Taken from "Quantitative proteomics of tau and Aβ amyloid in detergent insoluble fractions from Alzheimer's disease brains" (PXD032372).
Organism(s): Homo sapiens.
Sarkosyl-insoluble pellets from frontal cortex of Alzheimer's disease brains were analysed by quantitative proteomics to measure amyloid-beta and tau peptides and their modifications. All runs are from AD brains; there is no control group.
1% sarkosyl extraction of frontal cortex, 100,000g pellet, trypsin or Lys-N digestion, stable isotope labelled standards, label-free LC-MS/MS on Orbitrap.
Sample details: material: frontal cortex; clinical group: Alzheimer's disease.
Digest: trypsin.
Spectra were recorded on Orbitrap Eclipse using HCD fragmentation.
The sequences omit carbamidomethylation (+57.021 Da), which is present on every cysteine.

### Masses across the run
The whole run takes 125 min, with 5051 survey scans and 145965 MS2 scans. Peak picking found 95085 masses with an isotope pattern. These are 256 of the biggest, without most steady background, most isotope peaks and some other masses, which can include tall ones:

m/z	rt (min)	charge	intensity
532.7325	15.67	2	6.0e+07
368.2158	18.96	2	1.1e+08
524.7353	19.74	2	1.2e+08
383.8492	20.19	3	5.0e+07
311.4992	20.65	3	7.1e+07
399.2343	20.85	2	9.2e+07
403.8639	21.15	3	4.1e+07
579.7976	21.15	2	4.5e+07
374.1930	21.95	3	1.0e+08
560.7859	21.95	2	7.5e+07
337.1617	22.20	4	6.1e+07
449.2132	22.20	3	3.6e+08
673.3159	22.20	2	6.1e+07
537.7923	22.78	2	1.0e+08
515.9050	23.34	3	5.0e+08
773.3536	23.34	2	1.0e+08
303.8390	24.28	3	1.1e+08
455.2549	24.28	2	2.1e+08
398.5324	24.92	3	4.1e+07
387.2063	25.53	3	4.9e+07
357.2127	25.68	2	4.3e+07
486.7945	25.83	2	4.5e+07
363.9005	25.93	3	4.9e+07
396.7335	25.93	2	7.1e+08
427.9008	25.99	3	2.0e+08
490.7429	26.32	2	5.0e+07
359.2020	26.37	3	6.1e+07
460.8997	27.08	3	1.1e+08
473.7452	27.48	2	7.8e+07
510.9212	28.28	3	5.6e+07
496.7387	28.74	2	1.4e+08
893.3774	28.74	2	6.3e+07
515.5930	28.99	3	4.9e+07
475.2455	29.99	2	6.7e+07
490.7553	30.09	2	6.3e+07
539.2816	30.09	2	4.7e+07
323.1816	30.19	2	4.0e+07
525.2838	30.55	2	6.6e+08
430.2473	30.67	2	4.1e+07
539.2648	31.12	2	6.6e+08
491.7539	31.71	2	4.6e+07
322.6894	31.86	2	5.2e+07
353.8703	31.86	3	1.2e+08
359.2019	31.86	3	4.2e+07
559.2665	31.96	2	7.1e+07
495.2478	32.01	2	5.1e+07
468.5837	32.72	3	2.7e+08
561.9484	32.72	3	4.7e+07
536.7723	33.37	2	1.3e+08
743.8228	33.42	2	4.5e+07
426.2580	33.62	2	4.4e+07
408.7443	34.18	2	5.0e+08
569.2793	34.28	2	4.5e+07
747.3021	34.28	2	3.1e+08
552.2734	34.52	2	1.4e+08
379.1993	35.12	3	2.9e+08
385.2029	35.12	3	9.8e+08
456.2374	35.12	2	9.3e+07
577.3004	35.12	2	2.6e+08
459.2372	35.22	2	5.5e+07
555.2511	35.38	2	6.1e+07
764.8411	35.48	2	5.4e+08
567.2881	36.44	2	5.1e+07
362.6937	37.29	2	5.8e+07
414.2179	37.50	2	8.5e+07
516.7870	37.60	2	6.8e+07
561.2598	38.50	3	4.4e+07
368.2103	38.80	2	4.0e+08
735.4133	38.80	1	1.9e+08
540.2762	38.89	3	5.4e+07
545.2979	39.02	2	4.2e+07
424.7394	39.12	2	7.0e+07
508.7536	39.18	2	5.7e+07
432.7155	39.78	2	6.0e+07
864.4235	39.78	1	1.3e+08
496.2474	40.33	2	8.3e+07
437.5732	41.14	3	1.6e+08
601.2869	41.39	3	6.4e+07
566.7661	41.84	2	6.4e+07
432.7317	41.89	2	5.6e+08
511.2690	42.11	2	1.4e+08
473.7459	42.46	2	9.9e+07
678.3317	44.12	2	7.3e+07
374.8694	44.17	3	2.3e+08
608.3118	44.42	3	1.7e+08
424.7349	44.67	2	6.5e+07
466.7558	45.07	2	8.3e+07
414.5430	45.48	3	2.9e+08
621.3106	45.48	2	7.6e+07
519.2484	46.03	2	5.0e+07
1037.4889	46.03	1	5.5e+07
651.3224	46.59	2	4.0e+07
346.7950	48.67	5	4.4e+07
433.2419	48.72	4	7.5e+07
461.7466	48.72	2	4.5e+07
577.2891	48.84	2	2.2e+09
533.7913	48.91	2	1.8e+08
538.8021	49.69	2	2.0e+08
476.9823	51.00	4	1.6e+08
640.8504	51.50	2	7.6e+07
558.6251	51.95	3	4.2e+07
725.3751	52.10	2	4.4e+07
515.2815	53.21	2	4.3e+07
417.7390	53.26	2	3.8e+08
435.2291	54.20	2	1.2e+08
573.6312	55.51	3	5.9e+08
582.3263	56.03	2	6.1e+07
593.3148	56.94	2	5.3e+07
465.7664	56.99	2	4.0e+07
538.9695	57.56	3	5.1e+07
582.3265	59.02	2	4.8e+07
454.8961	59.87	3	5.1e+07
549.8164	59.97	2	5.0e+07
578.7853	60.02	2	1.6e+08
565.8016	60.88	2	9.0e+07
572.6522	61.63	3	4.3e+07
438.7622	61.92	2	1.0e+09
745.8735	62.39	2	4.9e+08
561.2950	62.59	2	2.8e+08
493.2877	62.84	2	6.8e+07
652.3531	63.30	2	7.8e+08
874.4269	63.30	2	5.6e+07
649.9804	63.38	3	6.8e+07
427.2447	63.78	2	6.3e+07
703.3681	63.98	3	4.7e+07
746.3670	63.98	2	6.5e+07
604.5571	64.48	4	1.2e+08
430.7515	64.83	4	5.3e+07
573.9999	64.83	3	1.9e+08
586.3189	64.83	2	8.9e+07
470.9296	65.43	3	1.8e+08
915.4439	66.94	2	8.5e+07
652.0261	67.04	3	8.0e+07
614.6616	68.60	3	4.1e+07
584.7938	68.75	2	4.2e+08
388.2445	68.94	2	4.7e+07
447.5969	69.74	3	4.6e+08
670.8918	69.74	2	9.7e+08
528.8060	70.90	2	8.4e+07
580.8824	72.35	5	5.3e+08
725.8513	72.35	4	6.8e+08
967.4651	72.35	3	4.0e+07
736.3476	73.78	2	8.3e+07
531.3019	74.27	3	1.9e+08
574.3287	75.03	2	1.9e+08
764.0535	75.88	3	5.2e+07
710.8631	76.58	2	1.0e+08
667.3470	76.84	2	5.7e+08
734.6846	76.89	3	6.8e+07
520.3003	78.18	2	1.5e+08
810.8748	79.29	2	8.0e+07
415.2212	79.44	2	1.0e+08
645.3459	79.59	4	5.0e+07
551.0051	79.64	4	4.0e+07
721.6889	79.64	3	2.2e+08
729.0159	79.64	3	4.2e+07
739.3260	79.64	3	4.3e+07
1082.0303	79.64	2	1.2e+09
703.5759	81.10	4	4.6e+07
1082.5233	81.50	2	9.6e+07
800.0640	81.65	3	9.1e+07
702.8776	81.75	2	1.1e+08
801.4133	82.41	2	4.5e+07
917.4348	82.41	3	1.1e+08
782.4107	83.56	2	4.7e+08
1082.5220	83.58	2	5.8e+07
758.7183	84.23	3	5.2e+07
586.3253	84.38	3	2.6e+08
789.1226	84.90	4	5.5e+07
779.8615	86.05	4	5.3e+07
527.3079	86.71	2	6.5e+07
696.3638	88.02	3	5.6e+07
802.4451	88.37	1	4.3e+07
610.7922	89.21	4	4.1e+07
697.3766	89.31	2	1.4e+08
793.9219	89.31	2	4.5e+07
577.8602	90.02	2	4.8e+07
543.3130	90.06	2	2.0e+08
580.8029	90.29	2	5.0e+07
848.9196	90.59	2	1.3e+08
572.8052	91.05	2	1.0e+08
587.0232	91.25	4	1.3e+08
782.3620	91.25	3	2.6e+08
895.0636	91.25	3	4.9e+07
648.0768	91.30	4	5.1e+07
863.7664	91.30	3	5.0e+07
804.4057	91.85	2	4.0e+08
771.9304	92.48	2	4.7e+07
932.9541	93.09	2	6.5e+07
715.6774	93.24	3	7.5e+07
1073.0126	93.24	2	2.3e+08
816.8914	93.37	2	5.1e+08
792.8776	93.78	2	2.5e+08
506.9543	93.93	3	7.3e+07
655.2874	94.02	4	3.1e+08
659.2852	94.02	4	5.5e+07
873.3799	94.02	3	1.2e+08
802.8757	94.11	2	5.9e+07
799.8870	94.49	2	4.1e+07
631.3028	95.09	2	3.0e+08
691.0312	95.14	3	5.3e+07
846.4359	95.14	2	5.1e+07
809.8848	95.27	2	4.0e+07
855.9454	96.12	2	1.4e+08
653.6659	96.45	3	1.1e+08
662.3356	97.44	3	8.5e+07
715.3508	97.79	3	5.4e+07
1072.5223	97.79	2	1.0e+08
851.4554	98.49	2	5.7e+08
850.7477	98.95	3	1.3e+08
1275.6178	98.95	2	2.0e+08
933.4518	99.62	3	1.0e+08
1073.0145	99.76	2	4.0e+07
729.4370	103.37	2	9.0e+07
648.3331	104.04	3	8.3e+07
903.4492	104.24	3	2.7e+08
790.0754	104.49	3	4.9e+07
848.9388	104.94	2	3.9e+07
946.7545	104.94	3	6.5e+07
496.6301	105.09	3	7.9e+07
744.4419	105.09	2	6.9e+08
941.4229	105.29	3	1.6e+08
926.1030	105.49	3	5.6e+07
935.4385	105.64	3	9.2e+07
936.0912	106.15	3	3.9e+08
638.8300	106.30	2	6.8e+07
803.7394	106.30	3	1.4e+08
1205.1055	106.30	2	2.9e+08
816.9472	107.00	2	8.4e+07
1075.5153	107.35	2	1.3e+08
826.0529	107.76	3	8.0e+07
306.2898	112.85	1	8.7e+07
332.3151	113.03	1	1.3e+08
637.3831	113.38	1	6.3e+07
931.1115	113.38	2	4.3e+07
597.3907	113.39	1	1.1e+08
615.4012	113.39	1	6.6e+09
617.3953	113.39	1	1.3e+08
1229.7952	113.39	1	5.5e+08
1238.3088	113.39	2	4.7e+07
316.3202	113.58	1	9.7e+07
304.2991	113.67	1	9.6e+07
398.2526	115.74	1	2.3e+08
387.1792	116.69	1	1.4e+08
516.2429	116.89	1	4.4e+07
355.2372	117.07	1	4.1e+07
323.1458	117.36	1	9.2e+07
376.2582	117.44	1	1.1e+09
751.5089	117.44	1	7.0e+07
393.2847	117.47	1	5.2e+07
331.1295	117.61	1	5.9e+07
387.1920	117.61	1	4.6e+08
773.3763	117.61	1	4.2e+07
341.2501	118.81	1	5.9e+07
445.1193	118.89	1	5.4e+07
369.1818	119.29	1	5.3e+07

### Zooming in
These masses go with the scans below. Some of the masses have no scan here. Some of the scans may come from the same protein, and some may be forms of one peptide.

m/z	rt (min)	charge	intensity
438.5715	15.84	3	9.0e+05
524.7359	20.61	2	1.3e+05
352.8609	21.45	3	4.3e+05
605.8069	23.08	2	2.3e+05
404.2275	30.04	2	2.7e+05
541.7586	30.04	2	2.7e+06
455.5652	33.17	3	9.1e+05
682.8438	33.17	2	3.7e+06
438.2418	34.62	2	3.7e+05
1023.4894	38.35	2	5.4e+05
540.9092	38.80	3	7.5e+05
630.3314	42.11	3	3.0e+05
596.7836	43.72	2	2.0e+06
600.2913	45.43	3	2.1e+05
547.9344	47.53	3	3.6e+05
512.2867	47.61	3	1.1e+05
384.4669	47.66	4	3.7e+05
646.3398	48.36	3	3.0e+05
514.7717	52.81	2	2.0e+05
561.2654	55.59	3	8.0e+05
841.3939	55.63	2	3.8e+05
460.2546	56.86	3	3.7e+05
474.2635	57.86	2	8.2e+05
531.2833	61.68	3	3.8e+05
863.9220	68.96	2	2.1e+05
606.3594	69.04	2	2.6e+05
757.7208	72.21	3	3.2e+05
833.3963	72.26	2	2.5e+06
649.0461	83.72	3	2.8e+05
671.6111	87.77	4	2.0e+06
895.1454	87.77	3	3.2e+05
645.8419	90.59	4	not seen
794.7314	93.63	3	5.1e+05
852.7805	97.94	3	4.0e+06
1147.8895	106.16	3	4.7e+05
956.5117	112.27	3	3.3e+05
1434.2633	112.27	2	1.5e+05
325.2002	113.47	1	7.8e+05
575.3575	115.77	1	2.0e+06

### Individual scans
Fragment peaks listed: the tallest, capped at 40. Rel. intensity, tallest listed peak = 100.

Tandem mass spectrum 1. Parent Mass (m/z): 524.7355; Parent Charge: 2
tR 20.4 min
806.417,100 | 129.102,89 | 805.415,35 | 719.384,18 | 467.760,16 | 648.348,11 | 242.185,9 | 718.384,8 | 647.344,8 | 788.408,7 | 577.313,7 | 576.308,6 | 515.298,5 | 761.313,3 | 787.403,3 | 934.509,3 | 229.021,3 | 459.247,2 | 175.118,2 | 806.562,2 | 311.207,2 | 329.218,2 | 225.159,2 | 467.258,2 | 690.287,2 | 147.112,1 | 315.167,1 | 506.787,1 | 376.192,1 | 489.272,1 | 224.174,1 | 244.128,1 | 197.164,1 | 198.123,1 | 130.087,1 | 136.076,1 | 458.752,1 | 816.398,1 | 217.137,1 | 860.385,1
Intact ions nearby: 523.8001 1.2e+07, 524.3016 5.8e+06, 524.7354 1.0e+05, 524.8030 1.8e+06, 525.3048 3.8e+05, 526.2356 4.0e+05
Candidates, best first: unidentified
Several fragments fit a peptide of similar m/z: LKSAASLNSR, 2+, precursor 523.80. Ions: y1 175.118, b2 242.185, b3 329.218, y3 376.192, y5 576.308, y6 647.344, y7 718.384, y8 805.415

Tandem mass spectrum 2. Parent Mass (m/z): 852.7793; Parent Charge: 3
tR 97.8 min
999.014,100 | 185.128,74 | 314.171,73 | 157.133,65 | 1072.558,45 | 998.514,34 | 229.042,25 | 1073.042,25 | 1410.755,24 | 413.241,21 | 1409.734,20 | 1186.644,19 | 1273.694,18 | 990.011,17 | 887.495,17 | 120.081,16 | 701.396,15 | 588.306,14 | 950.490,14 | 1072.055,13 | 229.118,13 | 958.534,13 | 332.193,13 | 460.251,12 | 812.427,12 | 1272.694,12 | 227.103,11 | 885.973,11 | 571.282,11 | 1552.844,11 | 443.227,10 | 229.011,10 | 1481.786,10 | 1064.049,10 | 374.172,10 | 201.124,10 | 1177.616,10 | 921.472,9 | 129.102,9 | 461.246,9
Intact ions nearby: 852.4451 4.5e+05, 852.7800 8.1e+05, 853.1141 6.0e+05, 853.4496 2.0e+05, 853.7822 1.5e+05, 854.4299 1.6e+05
Candidates, best first:
1. ALEVFPEFAAAHSN(deam)LASVLQQQGK, 90%
Protein: UDP-N-acetylglucosamine--peptide N-acetylglucosaminyltransferase 110 kDa subunit (OGT, O15294)
Peak identities:
mz,ion
120.081,imm F
129.102,y1-H2O
157.133,a2
185.128,b2
201.124,int(EV-CO)
227.103,int(PE)
229.118,int(EV)
314.171,b3
332.193,y3
374.172,int(FPE)
413.241,b4
443.227,y4-NH3
460.251,y4
571.282,y5-NH3
588.306,y5
701.396,y6
812.427,y16²⁺
885.973,y17²⁺
887.495,y8
950.490,y18²⁺
958.534,y9
990.011,y19-H2O²⁺
999.014,y19²⁺
1064.049,y20-NH3²⁺
1072.558,y20²⁺
1186.644,y11
1273.694,y12
1410.755,y13
1481.786,y14

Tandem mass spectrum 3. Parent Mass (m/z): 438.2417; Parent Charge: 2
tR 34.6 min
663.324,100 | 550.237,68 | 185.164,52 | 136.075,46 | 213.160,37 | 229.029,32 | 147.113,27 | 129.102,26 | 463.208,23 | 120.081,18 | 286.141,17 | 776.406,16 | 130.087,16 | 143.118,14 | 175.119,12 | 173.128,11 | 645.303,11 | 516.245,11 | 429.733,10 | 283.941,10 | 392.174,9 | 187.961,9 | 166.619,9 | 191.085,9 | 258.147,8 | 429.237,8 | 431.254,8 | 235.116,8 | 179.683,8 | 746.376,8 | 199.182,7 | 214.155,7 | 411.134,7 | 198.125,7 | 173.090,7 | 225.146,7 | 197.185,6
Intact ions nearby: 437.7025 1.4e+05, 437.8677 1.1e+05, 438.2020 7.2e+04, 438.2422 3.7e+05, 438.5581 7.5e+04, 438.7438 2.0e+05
Candidates, best first:
1. VLLSAGCR, 99%
Protein: E3 ubiquitin-protein ligase MIB2 (MIB2, Q96AX9)
Peak identities:
mz,ion
175.119,y1
185.164,a2
213.160,b2
392.174,y3
429.237,parent-H2O²⁺
429.733,parent-NH3²⁺
463.208,y4
550.237,y5
663.324,y6
776.406,y7

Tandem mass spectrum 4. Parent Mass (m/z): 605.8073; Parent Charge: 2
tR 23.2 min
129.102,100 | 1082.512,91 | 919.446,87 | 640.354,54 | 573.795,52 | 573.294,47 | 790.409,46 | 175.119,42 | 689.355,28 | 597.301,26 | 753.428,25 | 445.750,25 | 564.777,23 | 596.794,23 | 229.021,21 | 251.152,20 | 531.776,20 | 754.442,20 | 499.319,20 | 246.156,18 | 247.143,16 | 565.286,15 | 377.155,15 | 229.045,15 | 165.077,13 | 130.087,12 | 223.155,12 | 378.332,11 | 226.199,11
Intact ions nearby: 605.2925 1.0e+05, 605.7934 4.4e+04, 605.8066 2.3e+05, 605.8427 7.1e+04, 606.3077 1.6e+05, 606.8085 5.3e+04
Candidates, best first:
1. KYETSGIGEAR, 99%
Protein: Syntaxin-binding protein 1 (STXBP1, P61764)
Peak identities:
mz,ion
175.119,y1
246.156,y2
596.794,parent-H2O²⁺
597.301,parent-NH3²⁺
689.355,y7
790.409,y8
919.446,y9
1082.512,y10

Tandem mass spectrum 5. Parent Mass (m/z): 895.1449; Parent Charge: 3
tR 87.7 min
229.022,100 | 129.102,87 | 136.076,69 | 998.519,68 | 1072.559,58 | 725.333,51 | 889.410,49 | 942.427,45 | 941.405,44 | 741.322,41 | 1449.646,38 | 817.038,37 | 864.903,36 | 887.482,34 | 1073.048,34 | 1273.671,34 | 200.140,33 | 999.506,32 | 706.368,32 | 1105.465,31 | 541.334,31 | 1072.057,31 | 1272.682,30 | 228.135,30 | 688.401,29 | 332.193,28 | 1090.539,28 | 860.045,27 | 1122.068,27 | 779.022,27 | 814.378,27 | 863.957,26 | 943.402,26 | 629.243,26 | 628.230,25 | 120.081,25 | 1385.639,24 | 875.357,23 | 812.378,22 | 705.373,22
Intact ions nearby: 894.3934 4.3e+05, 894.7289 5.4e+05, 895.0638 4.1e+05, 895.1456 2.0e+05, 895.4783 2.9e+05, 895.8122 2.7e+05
Candidates, best first:
1. KALEVFPEFAAAHSNLASVLQQQGK, 90%
Protein: UDP-N-acetylglucosamine--peptide N-acetylglucosaminyltransferase 110 kDa subunit (OGT, O15294)
Peak identities:
mz,ion
120.081,imm F
129.102,y1-H2O
200.140,b2
332.193,y3
541.334,b5
688.401,b6
705.373,y13²⁺
706.368,b13²⁺
887.482,y8
998.519,y19²⁺
1072.057,y20²⁺
1072.559,y20²⁺ isotope
1272.682,y12

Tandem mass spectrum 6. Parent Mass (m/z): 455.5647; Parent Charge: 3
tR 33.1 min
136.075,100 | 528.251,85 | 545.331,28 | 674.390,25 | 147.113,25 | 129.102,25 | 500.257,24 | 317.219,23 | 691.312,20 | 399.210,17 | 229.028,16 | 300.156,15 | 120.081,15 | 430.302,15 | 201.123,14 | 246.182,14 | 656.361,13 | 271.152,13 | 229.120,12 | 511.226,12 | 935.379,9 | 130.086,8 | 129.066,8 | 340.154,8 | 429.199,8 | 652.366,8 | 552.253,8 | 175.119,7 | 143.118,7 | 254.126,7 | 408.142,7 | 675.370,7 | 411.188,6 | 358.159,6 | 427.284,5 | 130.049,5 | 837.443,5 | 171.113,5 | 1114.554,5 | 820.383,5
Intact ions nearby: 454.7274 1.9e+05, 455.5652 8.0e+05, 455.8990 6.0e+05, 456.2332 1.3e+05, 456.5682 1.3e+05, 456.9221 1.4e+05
Candidates, best first:
1. NRQEYEDIAVK, 99%
Protein: UDP-N-acetylglucosamine--peptide N-acetylglucosaminyltransferase 110 kDa subunit (OGT, O15294)
Peak identities:
mz,ion
129.102,y1-H2O
130.086,y1-NH3
136.075,imm Y
143.118,int(AV-CO)
147.113,y1
171.113,int(AV)
201.123,int(DI-CO)
229.120,int(DI)
246.182,y2
254.126,b2-NH3
271.152,b2
300.156,int(DIA)
317.219,y3
358.159,int(EDI)
399.210,b3
408.142,int(YED)
429.199,int(EDIA)
430.302,y4
500.257,a4
511.226,b4-NH3
528.251,b4
545.331,y5
656.361,y6-H2O
691.312,b5
837.443,y7
935.379,b7

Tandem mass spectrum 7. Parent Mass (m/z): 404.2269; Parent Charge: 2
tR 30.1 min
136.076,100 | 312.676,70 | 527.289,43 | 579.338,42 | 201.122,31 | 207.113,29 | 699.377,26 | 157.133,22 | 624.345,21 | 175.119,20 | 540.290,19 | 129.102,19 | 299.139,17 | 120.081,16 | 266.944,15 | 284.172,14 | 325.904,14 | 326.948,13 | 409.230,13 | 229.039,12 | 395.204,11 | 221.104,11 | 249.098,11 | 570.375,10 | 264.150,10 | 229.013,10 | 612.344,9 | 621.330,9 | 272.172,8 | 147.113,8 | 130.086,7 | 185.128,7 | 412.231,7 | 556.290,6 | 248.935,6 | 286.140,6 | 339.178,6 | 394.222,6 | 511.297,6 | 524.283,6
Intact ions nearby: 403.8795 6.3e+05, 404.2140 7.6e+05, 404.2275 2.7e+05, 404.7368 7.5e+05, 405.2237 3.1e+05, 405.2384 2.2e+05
Candidates, best first:
1. DLGLHPR, 98%
Protein: Disco-interacting protein 2 homolog C (DIP2C, Q9Y2E4)
Peak identities:
mz,ion
175.119,y1
201.122,a2
272.172,y2
286.140,b3
409.230,y3
579.338,y5
Likely interfering peptide: LAYYSTVQHK, 3+, precursor 403.88. Ions: y1 147.113, b2 185.128, y2 284.172, y3 412.231, y4 511.297, y5 612.344, y6 699.377

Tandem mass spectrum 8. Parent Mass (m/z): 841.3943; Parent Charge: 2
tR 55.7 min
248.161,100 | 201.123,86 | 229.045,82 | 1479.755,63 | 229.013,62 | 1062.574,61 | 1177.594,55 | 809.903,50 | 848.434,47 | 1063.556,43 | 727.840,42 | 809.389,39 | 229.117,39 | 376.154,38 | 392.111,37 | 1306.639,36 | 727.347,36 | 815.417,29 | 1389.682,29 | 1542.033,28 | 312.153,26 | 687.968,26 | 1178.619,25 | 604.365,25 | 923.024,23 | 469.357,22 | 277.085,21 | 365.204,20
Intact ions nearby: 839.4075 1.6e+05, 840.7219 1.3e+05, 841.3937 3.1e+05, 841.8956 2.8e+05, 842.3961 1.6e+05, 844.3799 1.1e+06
Candidates, best first:
1. DIM(ox)EDTIEDKLDTK, 99%
Protein: Syntaxin-binding protein 1 (STXBP1, P61764)
Peak identities:
mz,ion
201.123,a2
229.117,b2
248.161,y2
277.085,int(M(ox)E)
312.153,b3-CH4SO
376.154,b3
392.111,int(M(ox)ED)
604.365,y5
727.347,y12²⁺
848.434,y7
1062.574,y9
1177.594,y10
1306.639,y11
1389.682,y12-CH4SO

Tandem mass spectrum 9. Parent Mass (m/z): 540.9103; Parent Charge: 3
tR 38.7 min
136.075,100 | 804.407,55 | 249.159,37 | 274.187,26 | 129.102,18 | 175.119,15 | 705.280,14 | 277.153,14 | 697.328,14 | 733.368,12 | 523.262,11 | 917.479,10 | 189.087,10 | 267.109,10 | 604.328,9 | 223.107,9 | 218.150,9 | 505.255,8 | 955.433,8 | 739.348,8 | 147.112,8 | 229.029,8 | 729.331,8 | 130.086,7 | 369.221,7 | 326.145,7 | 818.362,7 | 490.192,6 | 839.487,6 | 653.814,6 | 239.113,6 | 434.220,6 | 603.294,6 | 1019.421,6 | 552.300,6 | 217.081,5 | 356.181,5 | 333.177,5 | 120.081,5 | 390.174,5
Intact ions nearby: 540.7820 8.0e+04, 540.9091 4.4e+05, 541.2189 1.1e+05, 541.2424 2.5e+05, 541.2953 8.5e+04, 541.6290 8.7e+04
Candidates, best first:
1. YSTHLHLAEDCM(ox)K, 90%
Protein: Syntaxin-binding protein 1 (STXBP1, P61764)
Peak identities:
mz,ion
129.102,y1-H2O
130.086,y1-NH3
136.075,imm Y
147.112,y1
223.107,a2
326.145,int(STH)
697.328,y12-CH4SO²⁺
729.331,y12²⁺
739.348,b6
955.433,y8-CH4SO
1019.421,y8
Likely interfering peptide: YLAEVATGEK, 2+, precursor 540.78. Ions: b2 277.153, y3 333.177, y6 604.328, y7 733.368, y8 804.407

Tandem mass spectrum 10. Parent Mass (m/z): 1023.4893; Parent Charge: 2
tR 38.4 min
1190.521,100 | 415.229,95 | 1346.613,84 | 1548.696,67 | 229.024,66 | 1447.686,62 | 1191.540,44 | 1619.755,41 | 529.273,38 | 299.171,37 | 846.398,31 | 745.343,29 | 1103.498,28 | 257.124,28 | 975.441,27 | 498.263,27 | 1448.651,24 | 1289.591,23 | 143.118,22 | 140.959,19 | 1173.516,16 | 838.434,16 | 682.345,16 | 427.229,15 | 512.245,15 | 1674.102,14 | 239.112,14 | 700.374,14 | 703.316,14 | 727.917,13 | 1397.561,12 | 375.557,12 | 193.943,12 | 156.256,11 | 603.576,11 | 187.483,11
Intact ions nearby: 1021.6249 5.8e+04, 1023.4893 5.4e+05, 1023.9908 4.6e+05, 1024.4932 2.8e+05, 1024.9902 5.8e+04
Candidates, best first:
1. GIQQATTGVSQETSENPGNK, 99%
Protein: Glucocorticoid receptor (NR3C1, P04150)
Peak identities:
mz,ion
143.118,a2
257.124,int(QQ)
299.171,b3
415.229,y4
427.229,b4
498.263,b5
512.245,y5-NH3
529.273,y5
682.345,b7-H2O
700.374,b7
745.343,y7
838.434,b9-H2O
846.398,y8
975.441,y9
1103.498,y10
1173.516,y11-NH3
1190.521,y11
1289.591,y12
1346.613,y13
1447.686,y14
1548.696,y15
1619.755,y16

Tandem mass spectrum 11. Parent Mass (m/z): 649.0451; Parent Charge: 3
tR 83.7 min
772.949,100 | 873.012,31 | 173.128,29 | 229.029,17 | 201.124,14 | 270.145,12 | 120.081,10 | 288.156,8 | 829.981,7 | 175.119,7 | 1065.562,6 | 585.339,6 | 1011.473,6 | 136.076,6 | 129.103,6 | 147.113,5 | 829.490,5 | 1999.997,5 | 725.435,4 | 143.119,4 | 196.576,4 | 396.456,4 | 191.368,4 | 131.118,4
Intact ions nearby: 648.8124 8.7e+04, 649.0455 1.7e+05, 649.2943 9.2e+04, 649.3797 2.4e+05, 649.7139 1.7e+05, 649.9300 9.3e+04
Candidates, best first:
1. SLSLPILRPAGTGPPALER, 90%
Protein: Pleckstrin homology domain-containing family G member 5 (PLEKHG5, O94827)
Peak identities:
mz,ion
173.128,a2
175.119,y1
201.124,b2
270.145,b3-H2O
288.156,b3
585.339,y5
772.949,y15²⁺
829.490,y16²⁺
873.012,y17²⁺
1065.562,y11

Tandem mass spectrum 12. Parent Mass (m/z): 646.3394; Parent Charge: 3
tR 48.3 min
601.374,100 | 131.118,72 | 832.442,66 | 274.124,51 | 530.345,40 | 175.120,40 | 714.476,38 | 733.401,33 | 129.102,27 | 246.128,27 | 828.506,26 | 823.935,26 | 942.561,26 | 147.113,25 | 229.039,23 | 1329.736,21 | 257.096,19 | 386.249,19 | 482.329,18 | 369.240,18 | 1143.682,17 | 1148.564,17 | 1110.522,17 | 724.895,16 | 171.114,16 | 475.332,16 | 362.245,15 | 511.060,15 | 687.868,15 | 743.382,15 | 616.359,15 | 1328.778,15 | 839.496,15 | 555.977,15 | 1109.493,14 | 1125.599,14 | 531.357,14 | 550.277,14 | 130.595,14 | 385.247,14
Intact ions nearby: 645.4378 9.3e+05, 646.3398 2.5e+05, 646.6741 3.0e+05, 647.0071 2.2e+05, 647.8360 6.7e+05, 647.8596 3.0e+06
Candidates, best first:
1. LCPTHADSLNNLANIKR, 99%
Protein: UDP-N-acetylglucosamine--peptide N-acetylglucosaminyltransferase 110 kDa subunit (OGT, O15294)
Peak identities:
mz,ion
175.120,y1
246.128,a2
274.124,b2
530.345,y4
601.374,y5
714.476,y6
724.895,y13-NH3²⁺
733.401,y13²⁺
823.935,y15-NH3²⁺
828.506,y7
832.442,y15²⁺
942.561,y8
1109.493,b10

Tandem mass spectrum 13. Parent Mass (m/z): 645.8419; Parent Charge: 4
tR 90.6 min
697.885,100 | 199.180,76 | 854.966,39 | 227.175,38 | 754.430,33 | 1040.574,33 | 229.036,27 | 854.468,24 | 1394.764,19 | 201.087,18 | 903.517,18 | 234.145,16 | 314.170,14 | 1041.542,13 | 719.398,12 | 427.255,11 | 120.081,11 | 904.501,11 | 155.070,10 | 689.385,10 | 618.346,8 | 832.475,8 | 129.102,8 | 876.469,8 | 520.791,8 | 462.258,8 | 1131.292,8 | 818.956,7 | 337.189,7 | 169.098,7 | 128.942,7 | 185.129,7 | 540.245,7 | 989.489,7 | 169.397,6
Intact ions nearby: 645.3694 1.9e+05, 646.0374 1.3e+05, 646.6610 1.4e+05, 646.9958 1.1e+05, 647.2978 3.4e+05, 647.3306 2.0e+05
Candidates, best first:
1. ALEQLNGFELAGRPMRVGHVTER, 60%
Protein: Probable RNA-binding protein 23 (RBM23, Q86U06), if the peptide is right
Peak identities:
mz,ion
120.081,imm F
185.129,b2
314.170,b3
697.885,y12²⁺
854.468,y15²⁺
854.966,y15²⁺ isotope
1394.764,y12

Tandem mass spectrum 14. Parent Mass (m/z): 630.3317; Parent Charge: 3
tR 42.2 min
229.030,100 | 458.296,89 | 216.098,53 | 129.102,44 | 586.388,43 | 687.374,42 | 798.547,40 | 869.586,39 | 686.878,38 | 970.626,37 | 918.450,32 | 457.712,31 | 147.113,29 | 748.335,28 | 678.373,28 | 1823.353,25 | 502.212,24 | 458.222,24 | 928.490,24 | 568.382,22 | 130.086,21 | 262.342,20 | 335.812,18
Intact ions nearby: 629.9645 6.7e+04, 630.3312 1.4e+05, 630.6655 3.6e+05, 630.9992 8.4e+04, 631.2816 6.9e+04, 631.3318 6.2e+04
Candidates, best first:
1. TNETACNQTAVIKPLTK, 99%
Protein: Metabotropic glutamate receptor 1 (GRM1, Q13255)
Peak identities:
mz,ion
129.102,y1-H2O
130.086,y1-NH3
147.113,y1
216.098,b2
458.296,y4
568.382,y5-H2O
586.388,y5
678.373,y12-NH3²⁺
686.878,y12²⁺
687.374,y12²⁺ isotope
798.547,y7
869.586,y8
970.626,y9

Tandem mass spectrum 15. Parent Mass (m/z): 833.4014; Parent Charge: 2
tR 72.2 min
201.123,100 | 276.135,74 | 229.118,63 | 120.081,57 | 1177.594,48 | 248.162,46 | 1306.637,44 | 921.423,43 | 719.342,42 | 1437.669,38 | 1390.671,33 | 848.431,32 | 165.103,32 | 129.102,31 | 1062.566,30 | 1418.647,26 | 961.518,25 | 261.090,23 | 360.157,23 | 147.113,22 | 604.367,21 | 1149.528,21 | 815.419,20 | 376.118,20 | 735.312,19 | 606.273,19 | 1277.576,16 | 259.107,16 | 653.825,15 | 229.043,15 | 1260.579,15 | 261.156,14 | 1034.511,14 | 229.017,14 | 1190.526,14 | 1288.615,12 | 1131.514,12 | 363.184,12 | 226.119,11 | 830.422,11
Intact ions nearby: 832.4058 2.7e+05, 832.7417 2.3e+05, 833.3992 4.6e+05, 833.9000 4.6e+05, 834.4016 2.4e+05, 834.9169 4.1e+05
Compared with scan 8, the neutral mass is about 15.99 Da lighter. Shared peaks include scan 8's b2, y2, y5, y7, y9, y10 and y11. Shifted by that mass, divided by the ion's charge: scan 8's y12²⁺ to 719.342.
Candidates, best first:
1. DIMEDTIEDKLDTK, 99%
Protein: Syntaxin-binding protein 1 (STXBP1, P61764)
Peak identities:
mz,ion
129.102,y1-H2O
147.113,y1
201.123,a2
229.118,b2
248.162,y2
261.090,int(ME)
360.157,b3
363.184,y3
376.118,int(MED)
604.367,y5
653.825,y11²⁺
719.342,y12²⁺
830.422,y7-H2O
848.431,y7
961.518,y8
1062.566,y9
1177.594,y10
1190.526,b10
1288.615,y11-H2O
1306.637,y11
1418.647,b12
1437.669,y12

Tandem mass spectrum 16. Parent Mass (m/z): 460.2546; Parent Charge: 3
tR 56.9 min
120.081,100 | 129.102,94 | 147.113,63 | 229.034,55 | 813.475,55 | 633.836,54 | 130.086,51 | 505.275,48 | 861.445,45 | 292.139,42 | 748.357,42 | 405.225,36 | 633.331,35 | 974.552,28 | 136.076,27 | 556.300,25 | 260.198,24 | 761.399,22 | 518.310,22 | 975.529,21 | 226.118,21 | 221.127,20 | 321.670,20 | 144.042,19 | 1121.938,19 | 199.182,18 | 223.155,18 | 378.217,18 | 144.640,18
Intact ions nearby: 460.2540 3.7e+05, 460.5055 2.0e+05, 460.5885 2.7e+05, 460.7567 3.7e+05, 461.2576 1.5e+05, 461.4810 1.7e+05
Candidates, best first:
1. LPGHLLENPNFK, 99%
Protein: Metabotropic glutamate receptor 1 (GRM1, Q13255)
Peak identities:
mz,ion
120.081,imm F
129.102,y1-H2O
130.086,y1-NH3
147.113,y1
292.139,int(PGH)
405.225,b4
505.275,y4
518.310,b5
556.300,y9²⁺
633.331,y11²⁺
633.836,y11²⁺ isotope
748.357,y6
861.445,y7

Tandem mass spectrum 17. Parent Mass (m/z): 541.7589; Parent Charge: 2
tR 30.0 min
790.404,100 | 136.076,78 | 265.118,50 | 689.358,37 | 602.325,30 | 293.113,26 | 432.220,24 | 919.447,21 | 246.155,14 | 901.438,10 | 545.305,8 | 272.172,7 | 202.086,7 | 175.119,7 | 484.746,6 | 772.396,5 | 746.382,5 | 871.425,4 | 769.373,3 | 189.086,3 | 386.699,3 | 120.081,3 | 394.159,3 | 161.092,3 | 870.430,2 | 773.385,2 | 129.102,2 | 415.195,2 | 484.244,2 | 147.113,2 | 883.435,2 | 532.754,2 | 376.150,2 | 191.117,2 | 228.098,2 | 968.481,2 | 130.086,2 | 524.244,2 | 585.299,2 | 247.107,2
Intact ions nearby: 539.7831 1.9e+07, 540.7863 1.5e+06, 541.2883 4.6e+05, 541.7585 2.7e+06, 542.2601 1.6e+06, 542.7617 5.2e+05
Compared with scan 4, the neutral mass is about 128.10 Da lighter. Shared peaks include scan 4's y1, y2, y7, y8 and y9.
Candidates, best first:
1. YETSGIGEAR, 99%
Protein: Syntaxin-binding protein 1 (STXBP1, P61764)
Peak identities:
mz,ion
136.076,imm Y
161.092,int(TS-CO)
175.119,y1
189.086,int(TS)
246.155,y2
265.118,a2
293.113,b2
376.150,b3-H2O
386.699,y8-H2O²⁺
394.159,b3
415.195,y4-NH3
432.220,y4
532.754,parent-H2O²⁺
545.305,y5
585.299,y6-NH3
602.325,y6
689.358,y7
772.396,y8-H2O
773.385,y8-NH3
790.404,y8
901.438,y9-H2O
919.447,y9

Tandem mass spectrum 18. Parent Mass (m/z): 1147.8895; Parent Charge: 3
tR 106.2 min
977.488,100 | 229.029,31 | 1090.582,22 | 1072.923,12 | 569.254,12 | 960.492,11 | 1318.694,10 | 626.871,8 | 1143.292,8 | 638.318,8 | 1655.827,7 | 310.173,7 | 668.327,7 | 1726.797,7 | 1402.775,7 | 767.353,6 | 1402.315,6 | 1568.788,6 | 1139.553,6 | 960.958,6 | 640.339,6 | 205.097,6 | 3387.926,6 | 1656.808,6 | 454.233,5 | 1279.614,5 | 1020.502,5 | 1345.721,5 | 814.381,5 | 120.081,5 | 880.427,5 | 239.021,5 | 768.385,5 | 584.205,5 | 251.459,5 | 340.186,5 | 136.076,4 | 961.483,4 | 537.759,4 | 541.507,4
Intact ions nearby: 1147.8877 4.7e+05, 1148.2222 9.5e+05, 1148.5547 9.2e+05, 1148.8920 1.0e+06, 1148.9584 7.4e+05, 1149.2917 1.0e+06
Candidates, best first:
1. GFDPSSPVLHELTFQAM(ox)SYDLLPIENDVYK, 90%
Protein: Syntaxin-binding protein 1 (STXBP1, P61764)
Peak identities:
mz,ion
120.081,imm F
136.076,imm Y
205.097,b2
310.173,y2
340.186,int(PIE)
454.233,int(PIEN)
569.254,int(PIEND)
638.318,y5
668.327,int(PIENDV)
767.353,y6
880.427,y7
977.488,y8
1090.582,y9
1279.614,b12
1318.694,y11
1568.788,y13
1655.827,b15

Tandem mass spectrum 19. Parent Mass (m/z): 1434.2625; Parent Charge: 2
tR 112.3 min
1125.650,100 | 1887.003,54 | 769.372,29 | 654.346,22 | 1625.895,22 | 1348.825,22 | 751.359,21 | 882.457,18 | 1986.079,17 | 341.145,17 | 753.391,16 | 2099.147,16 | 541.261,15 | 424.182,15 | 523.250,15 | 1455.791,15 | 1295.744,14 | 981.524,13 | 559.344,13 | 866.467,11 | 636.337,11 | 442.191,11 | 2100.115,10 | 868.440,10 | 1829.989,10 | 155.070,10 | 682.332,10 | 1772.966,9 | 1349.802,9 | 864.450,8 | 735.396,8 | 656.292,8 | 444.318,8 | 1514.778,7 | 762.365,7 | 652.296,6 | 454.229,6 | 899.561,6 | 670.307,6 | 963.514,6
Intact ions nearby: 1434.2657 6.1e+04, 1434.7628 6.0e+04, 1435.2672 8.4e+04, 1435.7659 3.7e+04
Candidates, best first:
1. DIPDGATVLVGGFGLCGIPENLIDALLK, 90%
Protein: Succinyl-CoA:3-ketoacid coenzyme A transferase 1, mitochondrial (OXCT1, P55809)
Peak identities:
mz,ion
341.145,int(PEN)
442.191,int(PDGAT)
444.318,y4
454.229,int(IPEN)
541.261,int(PDGATV)
559.344,y5
652.296,b7-H2O
670.307,b7
751.359,b8-H2O
769.372,b8
864.450,b9-H2O
882.457,b9
899.561,y8
963.514,b10-H2O
981.524,b10
1125.650,y10
1295.744,y12
1455.791,y13
1625.895,y15
1772.966,y16
1829.989,y17
1887.003,y18
1986.079,y19
2099.147,y20

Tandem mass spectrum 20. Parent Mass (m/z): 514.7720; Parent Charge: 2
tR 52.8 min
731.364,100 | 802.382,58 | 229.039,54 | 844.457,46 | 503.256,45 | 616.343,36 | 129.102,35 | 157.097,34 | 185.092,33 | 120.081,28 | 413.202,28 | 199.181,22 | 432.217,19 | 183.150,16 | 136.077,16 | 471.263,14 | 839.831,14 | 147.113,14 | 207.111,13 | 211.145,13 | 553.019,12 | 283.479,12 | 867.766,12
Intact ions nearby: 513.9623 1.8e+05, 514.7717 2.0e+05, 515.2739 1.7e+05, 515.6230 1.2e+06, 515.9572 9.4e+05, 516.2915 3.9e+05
Candidates, best first:
1. SPLDLAAEGR, 99%
Protein: E3 ubiquitin-protein ligase MIB2 (MIB2, Q96AX9)
Peak identities:
mz,ion
157.097,a2
183.150,int(PL-CO)
185.092,b2
211.145,int(PL)
413.202,b4
432.217,y4
471.263,y9²⁺
503.256,y5
616.343,y6
731.364,y7
844.457,y8

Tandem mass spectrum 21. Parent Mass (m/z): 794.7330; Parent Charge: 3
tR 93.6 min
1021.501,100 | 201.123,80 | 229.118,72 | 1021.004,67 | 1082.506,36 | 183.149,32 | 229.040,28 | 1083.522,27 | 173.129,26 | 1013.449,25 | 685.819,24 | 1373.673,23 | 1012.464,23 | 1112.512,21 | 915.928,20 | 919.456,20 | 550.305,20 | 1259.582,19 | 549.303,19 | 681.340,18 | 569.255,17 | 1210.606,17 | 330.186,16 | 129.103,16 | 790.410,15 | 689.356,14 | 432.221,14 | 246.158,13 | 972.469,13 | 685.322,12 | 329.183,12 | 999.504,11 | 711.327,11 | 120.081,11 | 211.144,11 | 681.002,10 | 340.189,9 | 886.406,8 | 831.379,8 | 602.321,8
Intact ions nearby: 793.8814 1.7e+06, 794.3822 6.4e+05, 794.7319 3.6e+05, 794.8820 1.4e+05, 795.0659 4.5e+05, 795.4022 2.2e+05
Against scan 4, the neutral mass is about 1171.58 Da heavier. Recurring here: that scan's y2, y7, y8, y9 and y10.
Candidates, best first:
1. DLLPIENDVYKYETSGIGEAR, 99%
Protein: Syntaxin-binding protein 1 (STXBP1, P61764)
Peak identities:
mz,ion
183.149,int(LP-CO)
201.123,a2
211.144,int(LP)
229.118,b2
246.158,y2
340.189,int(PIE)
432.221,y4
569.255,int(PIEND)
602.321,y6
681.002,y18³⁺
681.340,y18³⁺ isotope
689.356,y7
790.410,y8
915.928,y16²⁺
919.456,y9
972.469,y17²⁺
1012.464,y18-NH3²⁺
1021.004,y18²⁺
1021.501,y18²⁺ isotope
1082.506,y10
1210.606,y11
1373.673,y12

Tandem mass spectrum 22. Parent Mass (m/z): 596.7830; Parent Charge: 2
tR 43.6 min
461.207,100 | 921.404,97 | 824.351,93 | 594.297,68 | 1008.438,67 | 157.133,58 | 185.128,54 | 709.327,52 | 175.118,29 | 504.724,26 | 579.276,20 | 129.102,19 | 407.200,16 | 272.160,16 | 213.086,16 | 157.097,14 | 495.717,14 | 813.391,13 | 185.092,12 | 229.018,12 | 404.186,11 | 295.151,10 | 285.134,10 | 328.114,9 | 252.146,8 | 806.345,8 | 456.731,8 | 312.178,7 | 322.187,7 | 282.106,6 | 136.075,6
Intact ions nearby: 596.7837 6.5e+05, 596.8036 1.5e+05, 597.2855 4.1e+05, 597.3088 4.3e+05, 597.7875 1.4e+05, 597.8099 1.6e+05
Candidates, best first:
1. ALSPDDGTNFR, 99%
Protein: UDP-N-acetylglucosamine--peptide N-acetylglucosaminyltransferase 110 kDa subunit (OGT, O15294)
Peak identities:
mz,ion
157.097,int(SP-CO)
157.133,a2
175.118,y1
185.092,int(SP)
185.128,b2
213.086,int(PD)
272.160,b3
322.187,y2
328.114,int(PDD)
461.207,y8²⁺
495.717,y9-H2O²⁺
504.724,y9²⁺
594.297,y5
709.327,y6
806.345,y7-H2O
824.351,y7
921.404,y8
1008.438,y9

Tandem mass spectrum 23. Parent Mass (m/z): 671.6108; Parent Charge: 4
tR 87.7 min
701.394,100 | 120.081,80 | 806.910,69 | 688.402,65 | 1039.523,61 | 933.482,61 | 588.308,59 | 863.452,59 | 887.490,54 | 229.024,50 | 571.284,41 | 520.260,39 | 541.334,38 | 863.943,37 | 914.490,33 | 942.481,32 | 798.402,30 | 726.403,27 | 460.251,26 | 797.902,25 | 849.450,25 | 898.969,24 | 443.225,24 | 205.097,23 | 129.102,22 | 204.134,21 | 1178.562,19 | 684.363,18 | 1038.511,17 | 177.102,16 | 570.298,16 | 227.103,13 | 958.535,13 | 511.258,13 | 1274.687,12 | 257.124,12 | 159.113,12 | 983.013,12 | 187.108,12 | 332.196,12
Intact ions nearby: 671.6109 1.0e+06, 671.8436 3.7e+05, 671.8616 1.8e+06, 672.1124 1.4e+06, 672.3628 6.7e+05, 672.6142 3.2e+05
The same neutral mass as scan 5, in a different charge state and at about the same time. Shared peaks include that scan's b5, b6, y3 and y8.
Candidates, best first:
1. KALEVFPEFAAAHSNLASVLQQQGK, 99%
Protein: UDP-N-acetylglucosamine--peptide N-acetylglucosaminyltransferase 110 kDa subunit (OGT, O15294)
Peak identities:
mz,ion
120.081,imm F
129.102,y1-H2O
187.108,y2-NH3
204.134,y2
227.103,int(PE)
257.124,int(QQ)
332.196,y3
443.225,y4-NH3
460.251,y4
541.334,b5
571.284,y5-NH3
588.308,y5
684.363,y6-NH3
688.402,b6
701.394,y6
797.902,b15-H2O²⁺
798.402,b15-NH3²⁺
806.910,b15²⁺
863.452,b16²⁺
887.490,y8
898.969,b17²⁺
914.490,b8
933.482,b18-H2O²⁺
942.481,b18²⁺
958.535,y9
983.013,b19-H2O²⁺
1274.687,b12

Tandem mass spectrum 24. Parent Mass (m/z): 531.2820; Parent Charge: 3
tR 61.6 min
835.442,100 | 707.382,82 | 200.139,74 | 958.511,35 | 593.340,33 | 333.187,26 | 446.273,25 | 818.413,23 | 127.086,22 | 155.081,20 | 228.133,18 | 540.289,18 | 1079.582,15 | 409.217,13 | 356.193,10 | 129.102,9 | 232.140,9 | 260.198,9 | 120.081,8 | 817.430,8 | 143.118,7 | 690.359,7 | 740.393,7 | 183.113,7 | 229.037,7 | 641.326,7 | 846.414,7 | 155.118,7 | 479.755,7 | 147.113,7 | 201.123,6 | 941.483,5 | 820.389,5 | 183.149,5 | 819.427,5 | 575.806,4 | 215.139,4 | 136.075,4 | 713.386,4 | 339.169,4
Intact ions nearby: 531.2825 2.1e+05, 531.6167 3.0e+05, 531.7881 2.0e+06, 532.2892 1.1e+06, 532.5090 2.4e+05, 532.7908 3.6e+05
Candidates, best first:
1. GPLSSAPEIVHEDLK, 99%
Protein: Cyclin-dependent kinase 16 (CDK16, Q00536)
Peak identities:
mz,ion
127.086,a2
129.102,y1-H2O
147.113,y1
155.081,b2
260.198,y2
540.289,y9²⁺
575.806,y10²⁺
641.326,y5
740.393,y6
1079.582,y9

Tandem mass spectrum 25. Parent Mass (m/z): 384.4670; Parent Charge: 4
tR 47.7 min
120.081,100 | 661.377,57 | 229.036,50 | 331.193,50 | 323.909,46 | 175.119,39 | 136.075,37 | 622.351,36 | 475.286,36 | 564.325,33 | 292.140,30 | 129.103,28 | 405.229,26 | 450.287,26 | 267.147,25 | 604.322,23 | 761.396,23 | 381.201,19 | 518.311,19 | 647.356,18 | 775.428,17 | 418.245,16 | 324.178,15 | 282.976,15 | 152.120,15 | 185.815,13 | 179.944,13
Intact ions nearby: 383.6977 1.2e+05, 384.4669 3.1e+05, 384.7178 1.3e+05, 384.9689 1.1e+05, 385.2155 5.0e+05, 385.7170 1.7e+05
Relative to scan 16, this peptide measures about 156.10 Da heavier. Shared peaks include that scan's b4 and b5. Moved by the same mass: scan 16's y4 to 661.377 (y5 here).
Candidates, best first:
1. LPGHLLENPNFKR, 99%
Protein: Metabotropic glutamate receptor 1 (GRM1, Q13255)
Peak identities:
mz,ion
120.081,imm F
175.119,y1
292.140,int(PGH)
331.193,y5²⁺
405.229,b4
450.287,y3
518.311,b5
564.325,y4
647.356,int(PGHLLE)
661.377,y5
775.428,y6

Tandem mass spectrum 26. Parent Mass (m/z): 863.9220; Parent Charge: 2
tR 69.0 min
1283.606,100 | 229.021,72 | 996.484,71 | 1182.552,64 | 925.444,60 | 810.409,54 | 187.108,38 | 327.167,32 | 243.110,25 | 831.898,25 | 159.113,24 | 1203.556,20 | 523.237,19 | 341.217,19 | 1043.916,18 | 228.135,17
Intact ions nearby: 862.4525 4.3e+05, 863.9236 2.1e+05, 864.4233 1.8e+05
Candidates, best first:
1. SVASVTWADGTTNVYR, 90%
Protein: E3 ubiquitin-protein ligase MIB2 (MIB2, Q96AX9)
Peak identities:
mz,ion
159.113,a2
187.108,b2
327.167,b4-H2O
810.409,y7
925.444,y8
996.484,y9
1182.552,y10
1283.606,y11

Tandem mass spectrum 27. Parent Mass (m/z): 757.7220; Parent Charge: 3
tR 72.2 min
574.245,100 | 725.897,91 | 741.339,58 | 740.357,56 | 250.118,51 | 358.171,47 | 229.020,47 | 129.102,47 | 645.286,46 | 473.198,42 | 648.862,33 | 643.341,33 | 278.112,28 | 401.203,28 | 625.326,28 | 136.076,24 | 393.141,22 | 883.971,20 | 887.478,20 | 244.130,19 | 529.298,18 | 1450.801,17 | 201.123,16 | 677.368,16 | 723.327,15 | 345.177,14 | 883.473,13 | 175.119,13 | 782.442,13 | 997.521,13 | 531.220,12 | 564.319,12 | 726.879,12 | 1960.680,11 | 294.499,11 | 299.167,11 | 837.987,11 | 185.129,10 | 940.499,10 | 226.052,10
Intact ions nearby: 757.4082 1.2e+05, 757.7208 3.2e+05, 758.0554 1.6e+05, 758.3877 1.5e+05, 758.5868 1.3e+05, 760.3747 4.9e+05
Candidates, best first:
1. NYDLSDLPGPPSKPQVTDVTK, 90%
Protein: Roundabout homolog 2 (ROBO2, Q9HCK4)
Peak identities:
mz,ion
129.102,y1-H2O
136.076,imm Y
250.118,a2
278.112,b2
393.141,b3
648.862,y12²⁺
677.368,y13²⁺
725.897,y14²⁺
782.442,y15²⁺
883.473,y17²⁺
883.971,y17²⁺ isotope
887.478,y8
997.521,y19²⁺
1450.801,y14

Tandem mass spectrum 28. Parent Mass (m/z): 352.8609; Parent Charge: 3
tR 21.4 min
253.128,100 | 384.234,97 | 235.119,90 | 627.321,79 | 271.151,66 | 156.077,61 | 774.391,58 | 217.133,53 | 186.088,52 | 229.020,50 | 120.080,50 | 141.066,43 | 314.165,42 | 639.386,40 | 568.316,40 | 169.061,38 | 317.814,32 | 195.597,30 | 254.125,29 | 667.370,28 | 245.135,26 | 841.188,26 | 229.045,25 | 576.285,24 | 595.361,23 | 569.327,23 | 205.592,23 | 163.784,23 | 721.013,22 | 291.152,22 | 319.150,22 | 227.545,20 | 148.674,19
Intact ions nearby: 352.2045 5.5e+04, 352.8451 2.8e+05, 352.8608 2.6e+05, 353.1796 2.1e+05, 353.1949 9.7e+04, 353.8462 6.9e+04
Candidates, best first:
1. NRLPSVHPH, 99%
Protein: UDP-N-acetylglucosamine--peptide N-acetylglucosaminyltransferase 110 kDa subunit (OGT, O15294)
Peak identities:
mz,ion
156.077,y1
195.597,y3²⁺
235.119,y2-H2O
245.135,y4²⁺
253.128,y2
254.125,b2-NH3
271.151,b2
384.234,b3
568.316,b5
576.285,y5

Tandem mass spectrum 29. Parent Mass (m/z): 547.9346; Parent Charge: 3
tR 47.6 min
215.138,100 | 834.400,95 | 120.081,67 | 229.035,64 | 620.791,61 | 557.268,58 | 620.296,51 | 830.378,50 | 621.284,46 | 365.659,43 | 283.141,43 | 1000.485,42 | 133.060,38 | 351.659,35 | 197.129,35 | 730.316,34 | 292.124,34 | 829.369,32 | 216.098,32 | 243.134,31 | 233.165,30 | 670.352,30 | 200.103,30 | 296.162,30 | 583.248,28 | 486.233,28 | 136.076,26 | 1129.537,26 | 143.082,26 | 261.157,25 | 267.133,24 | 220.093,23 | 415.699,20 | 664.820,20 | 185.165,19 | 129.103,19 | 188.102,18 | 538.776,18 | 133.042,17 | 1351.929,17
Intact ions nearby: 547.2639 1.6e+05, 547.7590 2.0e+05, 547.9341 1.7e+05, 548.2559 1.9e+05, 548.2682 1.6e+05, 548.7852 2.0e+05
Candidates, best first:
1. ELAAQEGLCIAHSDK, 99%
Protein: Metabotropic glutamate receptor 1 (GRM1, Q13255)
Peak identities:
mz,ion
129.103,y1-H2O
133.042,imm C(cam)
215.138,a2
243.134,b2
296.162,b3-H2O
415.699,y7²⁺
486.233,y4
557.268,y5
620.296,y11-H2O²⁺
620.791,y11-NH3²⁺
664.820,y12²⁺
670.352,y6
830.378,y7
1000.485,y9
1129.537,y10

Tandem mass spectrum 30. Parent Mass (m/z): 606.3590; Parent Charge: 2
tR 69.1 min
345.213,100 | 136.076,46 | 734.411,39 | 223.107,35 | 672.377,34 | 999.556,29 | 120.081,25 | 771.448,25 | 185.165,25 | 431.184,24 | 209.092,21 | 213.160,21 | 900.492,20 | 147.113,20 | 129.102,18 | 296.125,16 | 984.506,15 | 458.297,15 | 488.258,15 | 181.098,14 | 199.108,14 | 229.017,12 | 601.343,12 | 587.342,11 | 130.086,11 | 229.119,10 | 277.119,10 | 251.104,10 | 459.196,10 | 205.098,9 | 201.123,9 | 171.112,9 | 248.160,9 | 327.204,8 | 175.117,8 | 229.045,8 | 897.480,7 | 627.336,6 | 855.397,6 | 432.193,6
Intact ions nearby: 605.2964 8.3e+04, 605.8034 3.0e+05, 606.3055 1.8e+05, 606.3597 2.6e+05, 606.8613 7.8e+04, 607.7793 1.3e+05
Candidates, best first:
1. LVVEVALGNAAR, 99%
Protein: E3 ubiquitin-protein ligase MIB2 (MIB2, Q96AX9)
Peak identities:
mz,ion
175.117,y1
185.165,a2
213.160,b2
488.258,y5
601.343,y6
672.377,y7
771.448,y8
900.492,y9
999.556,y10

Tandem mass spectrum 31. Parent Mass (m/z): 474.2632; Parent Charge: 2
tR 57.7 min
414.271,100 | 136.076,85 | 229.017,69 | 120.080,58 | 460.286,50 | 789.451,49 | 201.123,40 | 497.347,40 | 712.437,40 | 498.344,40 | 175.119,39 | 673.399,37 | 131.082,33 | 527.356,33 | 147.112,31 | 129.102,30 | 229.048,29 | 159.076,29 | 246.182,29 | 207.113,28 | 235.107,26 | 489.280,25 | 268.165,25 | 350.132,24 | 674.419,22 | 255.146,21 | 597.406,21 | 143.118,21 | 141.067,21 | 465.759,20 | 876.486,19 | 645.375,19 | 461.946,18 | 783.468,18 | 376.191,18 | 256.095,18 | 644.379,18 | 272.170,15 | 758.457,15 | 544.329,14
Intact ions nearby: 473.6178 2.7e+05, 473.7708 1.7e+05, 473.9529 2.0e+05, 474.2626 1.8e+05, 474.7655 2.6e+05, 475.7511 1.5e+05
Candidates, best first:
1. ASDFLPAVK, 99%
Protein: Katanin p80 WD40 repeat-containing subunit B1 (KATNB1, Q9BVA0)
Peak identities:
mz,ion
120.080,imm F
129.102,y1-H2O
131.082,a2
141.067,b2-H2O
147.112,y1
159.076,b2
246.182,y2
256.095,b3-H2O
268.165,int(PAV)
350.132,int(SDF)
414.271,y4
465.759,parent-NH3²⁺
527.356,y5
674.419,y6
789.451,y7
876.486,y8

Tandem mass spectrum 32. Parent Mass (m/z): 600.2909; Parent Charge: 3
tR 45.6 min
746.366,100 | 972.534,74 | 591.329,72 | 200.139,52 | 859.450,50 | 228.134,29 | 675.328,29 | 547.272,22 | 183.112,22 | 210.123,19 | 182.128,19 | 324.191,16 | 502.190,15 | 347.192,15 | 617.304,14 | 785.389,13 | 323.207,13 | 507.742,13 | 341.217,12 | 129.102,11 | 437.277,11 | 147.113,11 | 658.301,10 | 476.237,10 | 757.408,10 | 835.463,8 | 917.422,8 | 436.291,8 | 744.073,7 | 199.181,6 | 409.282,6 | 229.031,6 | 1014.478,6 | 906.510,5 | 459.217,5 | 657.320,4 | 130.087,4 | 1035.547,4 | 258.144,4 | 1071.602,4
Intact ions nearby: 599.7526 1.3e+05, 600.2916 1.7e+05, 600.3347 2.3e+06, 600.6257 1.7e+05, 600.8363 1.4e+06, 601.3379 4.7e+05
Candidates, best first:
1. RSEPFPAPPEDDAATAK, 90%
Protein: Katanin p80 WD40 repeat-containing subunit B1 (KATNB1, Q9BVA0)
Peak identities:
mz,ion
129.102,y1-H2O
130.087,y1-NH3
147.113,y1
200.139,y2-H2O
459.217,y9²⁺
507.742,y10²⁺
617.304,b5
785.389,b7
917.422,y9
1014.478,y10
Likely interfering peptide: QVLLAQAEAEK, 2+, precursor 600.33. Ions: b2 228.134, b3 341.217, y3 347.192, y4 476.237, y5 547.272, y6 675.328, y7 746.366, y8 859.450, y9 972.534, y10 1071.602

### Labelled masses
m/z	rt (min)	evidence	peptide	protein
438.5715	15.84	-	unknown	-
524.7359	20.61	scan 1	unknown	-
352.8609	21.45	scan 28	NRLPSVHPH	OGT
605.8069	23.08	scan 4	KYETSGIGEAR	STXBP1
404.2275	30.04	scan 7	DLGLHPR	DIP2C
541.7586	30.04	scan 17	YETSGIGEAR	STXBP1
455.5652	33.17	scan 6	NRQEYEDIAVK	OGT
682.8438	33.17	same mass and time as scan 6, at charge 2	NRQEYEDIAVK	OGT
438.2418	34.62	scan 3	VLLSAGCR	MIB2
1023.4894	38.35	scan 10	GIQQATTGVSQETSENPGNK	NR3C1
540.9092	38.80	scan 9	YSTHLHLAEDCM(ox)K	STXBP1
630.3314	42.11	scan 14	TNETACNQTAVIKPLTK	GRM1
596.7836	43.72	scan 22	ALSPDDGTNFR	OGT
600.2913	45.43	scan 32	RSEPFPAPPEDDAATAK	KATNB1
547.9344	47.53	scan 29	ELAAQEGLCIAHSDK	GRM1
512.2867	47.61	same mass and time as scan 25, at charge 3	LPGHLLENPNFKR	GRM1
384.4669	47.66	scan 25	LPGHLLENPNFKR	GRM1
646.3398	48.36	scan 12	LCPTHADSLNNLANIKR	OGT
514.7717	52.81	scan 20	SPLDLAAEGR	MIB2
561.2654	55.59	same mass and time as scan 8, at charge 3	DIM(ox)EDTIEDKLDTK	STXBP1
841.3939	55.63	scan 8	DIM(ox)EDTIEDKLDTK	STXBP1
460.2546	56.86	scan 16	LPGHLLENPNFK	GRM1
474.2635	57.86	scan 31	ASDFLPAVK	KATNB1
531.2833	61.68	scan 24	GPLSSAPEIVHEDLK	CDK16
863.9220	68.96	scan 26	SVASVTWADGTTNVYR	MIB2
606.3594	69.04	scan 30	LVVEVALGNAAR	MIB2
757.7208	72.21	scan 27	NYDLSDLPGPPSKPQVTDVTK	ROBO2
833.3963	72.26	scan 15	DIMEDTIEDKLDTK	STXBP1
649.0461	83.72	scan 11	SLSLPILRPAGTGPPALER	PLEKHG5
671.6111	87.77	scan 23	KALEVFPEFAAAHSNLASVLQQQGK	OGT
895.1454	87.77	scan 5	KALEVFPEFAAAHSNLASVLQQQGK	OGT
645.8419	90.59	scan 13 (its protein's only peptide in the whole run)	ALEQLNGFELAGRPMRVGHVTER (uncertain)	RBM23, if the peptide is right (rests on one peptide)
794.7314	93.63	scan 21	DLLPIENDVYKYETSGIGEAR	STXBP1
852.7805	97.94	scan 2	ALEVFPEFAAAHSN(deam)LASVLQQQGK	OGT
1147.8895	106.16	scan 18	GFDPSSPVLHELTFQAM(ox)SYDLLPIENDVYK	STXBP1
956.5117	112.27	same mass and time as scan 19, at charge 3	DIPDGATVLVGGFGLCGIPENLIDALLK	OXCT1
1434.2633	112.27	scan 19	DIPDGATVLVGGFGLCGIPENLIDALLK	OXCT1
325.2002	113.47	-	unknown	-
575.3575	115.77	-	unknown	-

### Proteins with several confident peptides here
- Scans 2, 5, 6, 12, 22, 23 and 28: 6 peptides of UDP-N-acetylglucosamine--peptide N-acetylglucosaminyltransferase 110 kDa subunit (OGT, O15294). These scans cover residues 322-338, 352-376, 500-508, 592-602 and 972-982 of its 1046 residues.
- Scans 3, 20, 26 and 30: 4 peptides of E3 ubiquitin-protein ligase MIB2 (MIB2, Q96AX9). These scans cover residues 197-212, 436-447, 516-523 and 772-781 of its 955 residues.
- Scans 4, 8, 9, 15, 17, 18 and 21: 6 peptides of Syntaxin-binding protein 1 (STXBP1, P61764). These scans cover residues 236-275, 344-356 and 484-497 of its 594 residues.
- Scans 14, 16, 25 and 29: 4 peptides of Metabotropic glutamate receptor 1 (GRM1, Q13255). These scans cover residues 246-260, 380-392 and 919-935 of its 1194 residues.
- Scans 31 and 32: 2 peptides of Katanin p80 WD40 repeat-containing subunit B1 (KATNB1, Q9BVA0). These scans cover residues 399-415 and 467-475 of its 655 residues.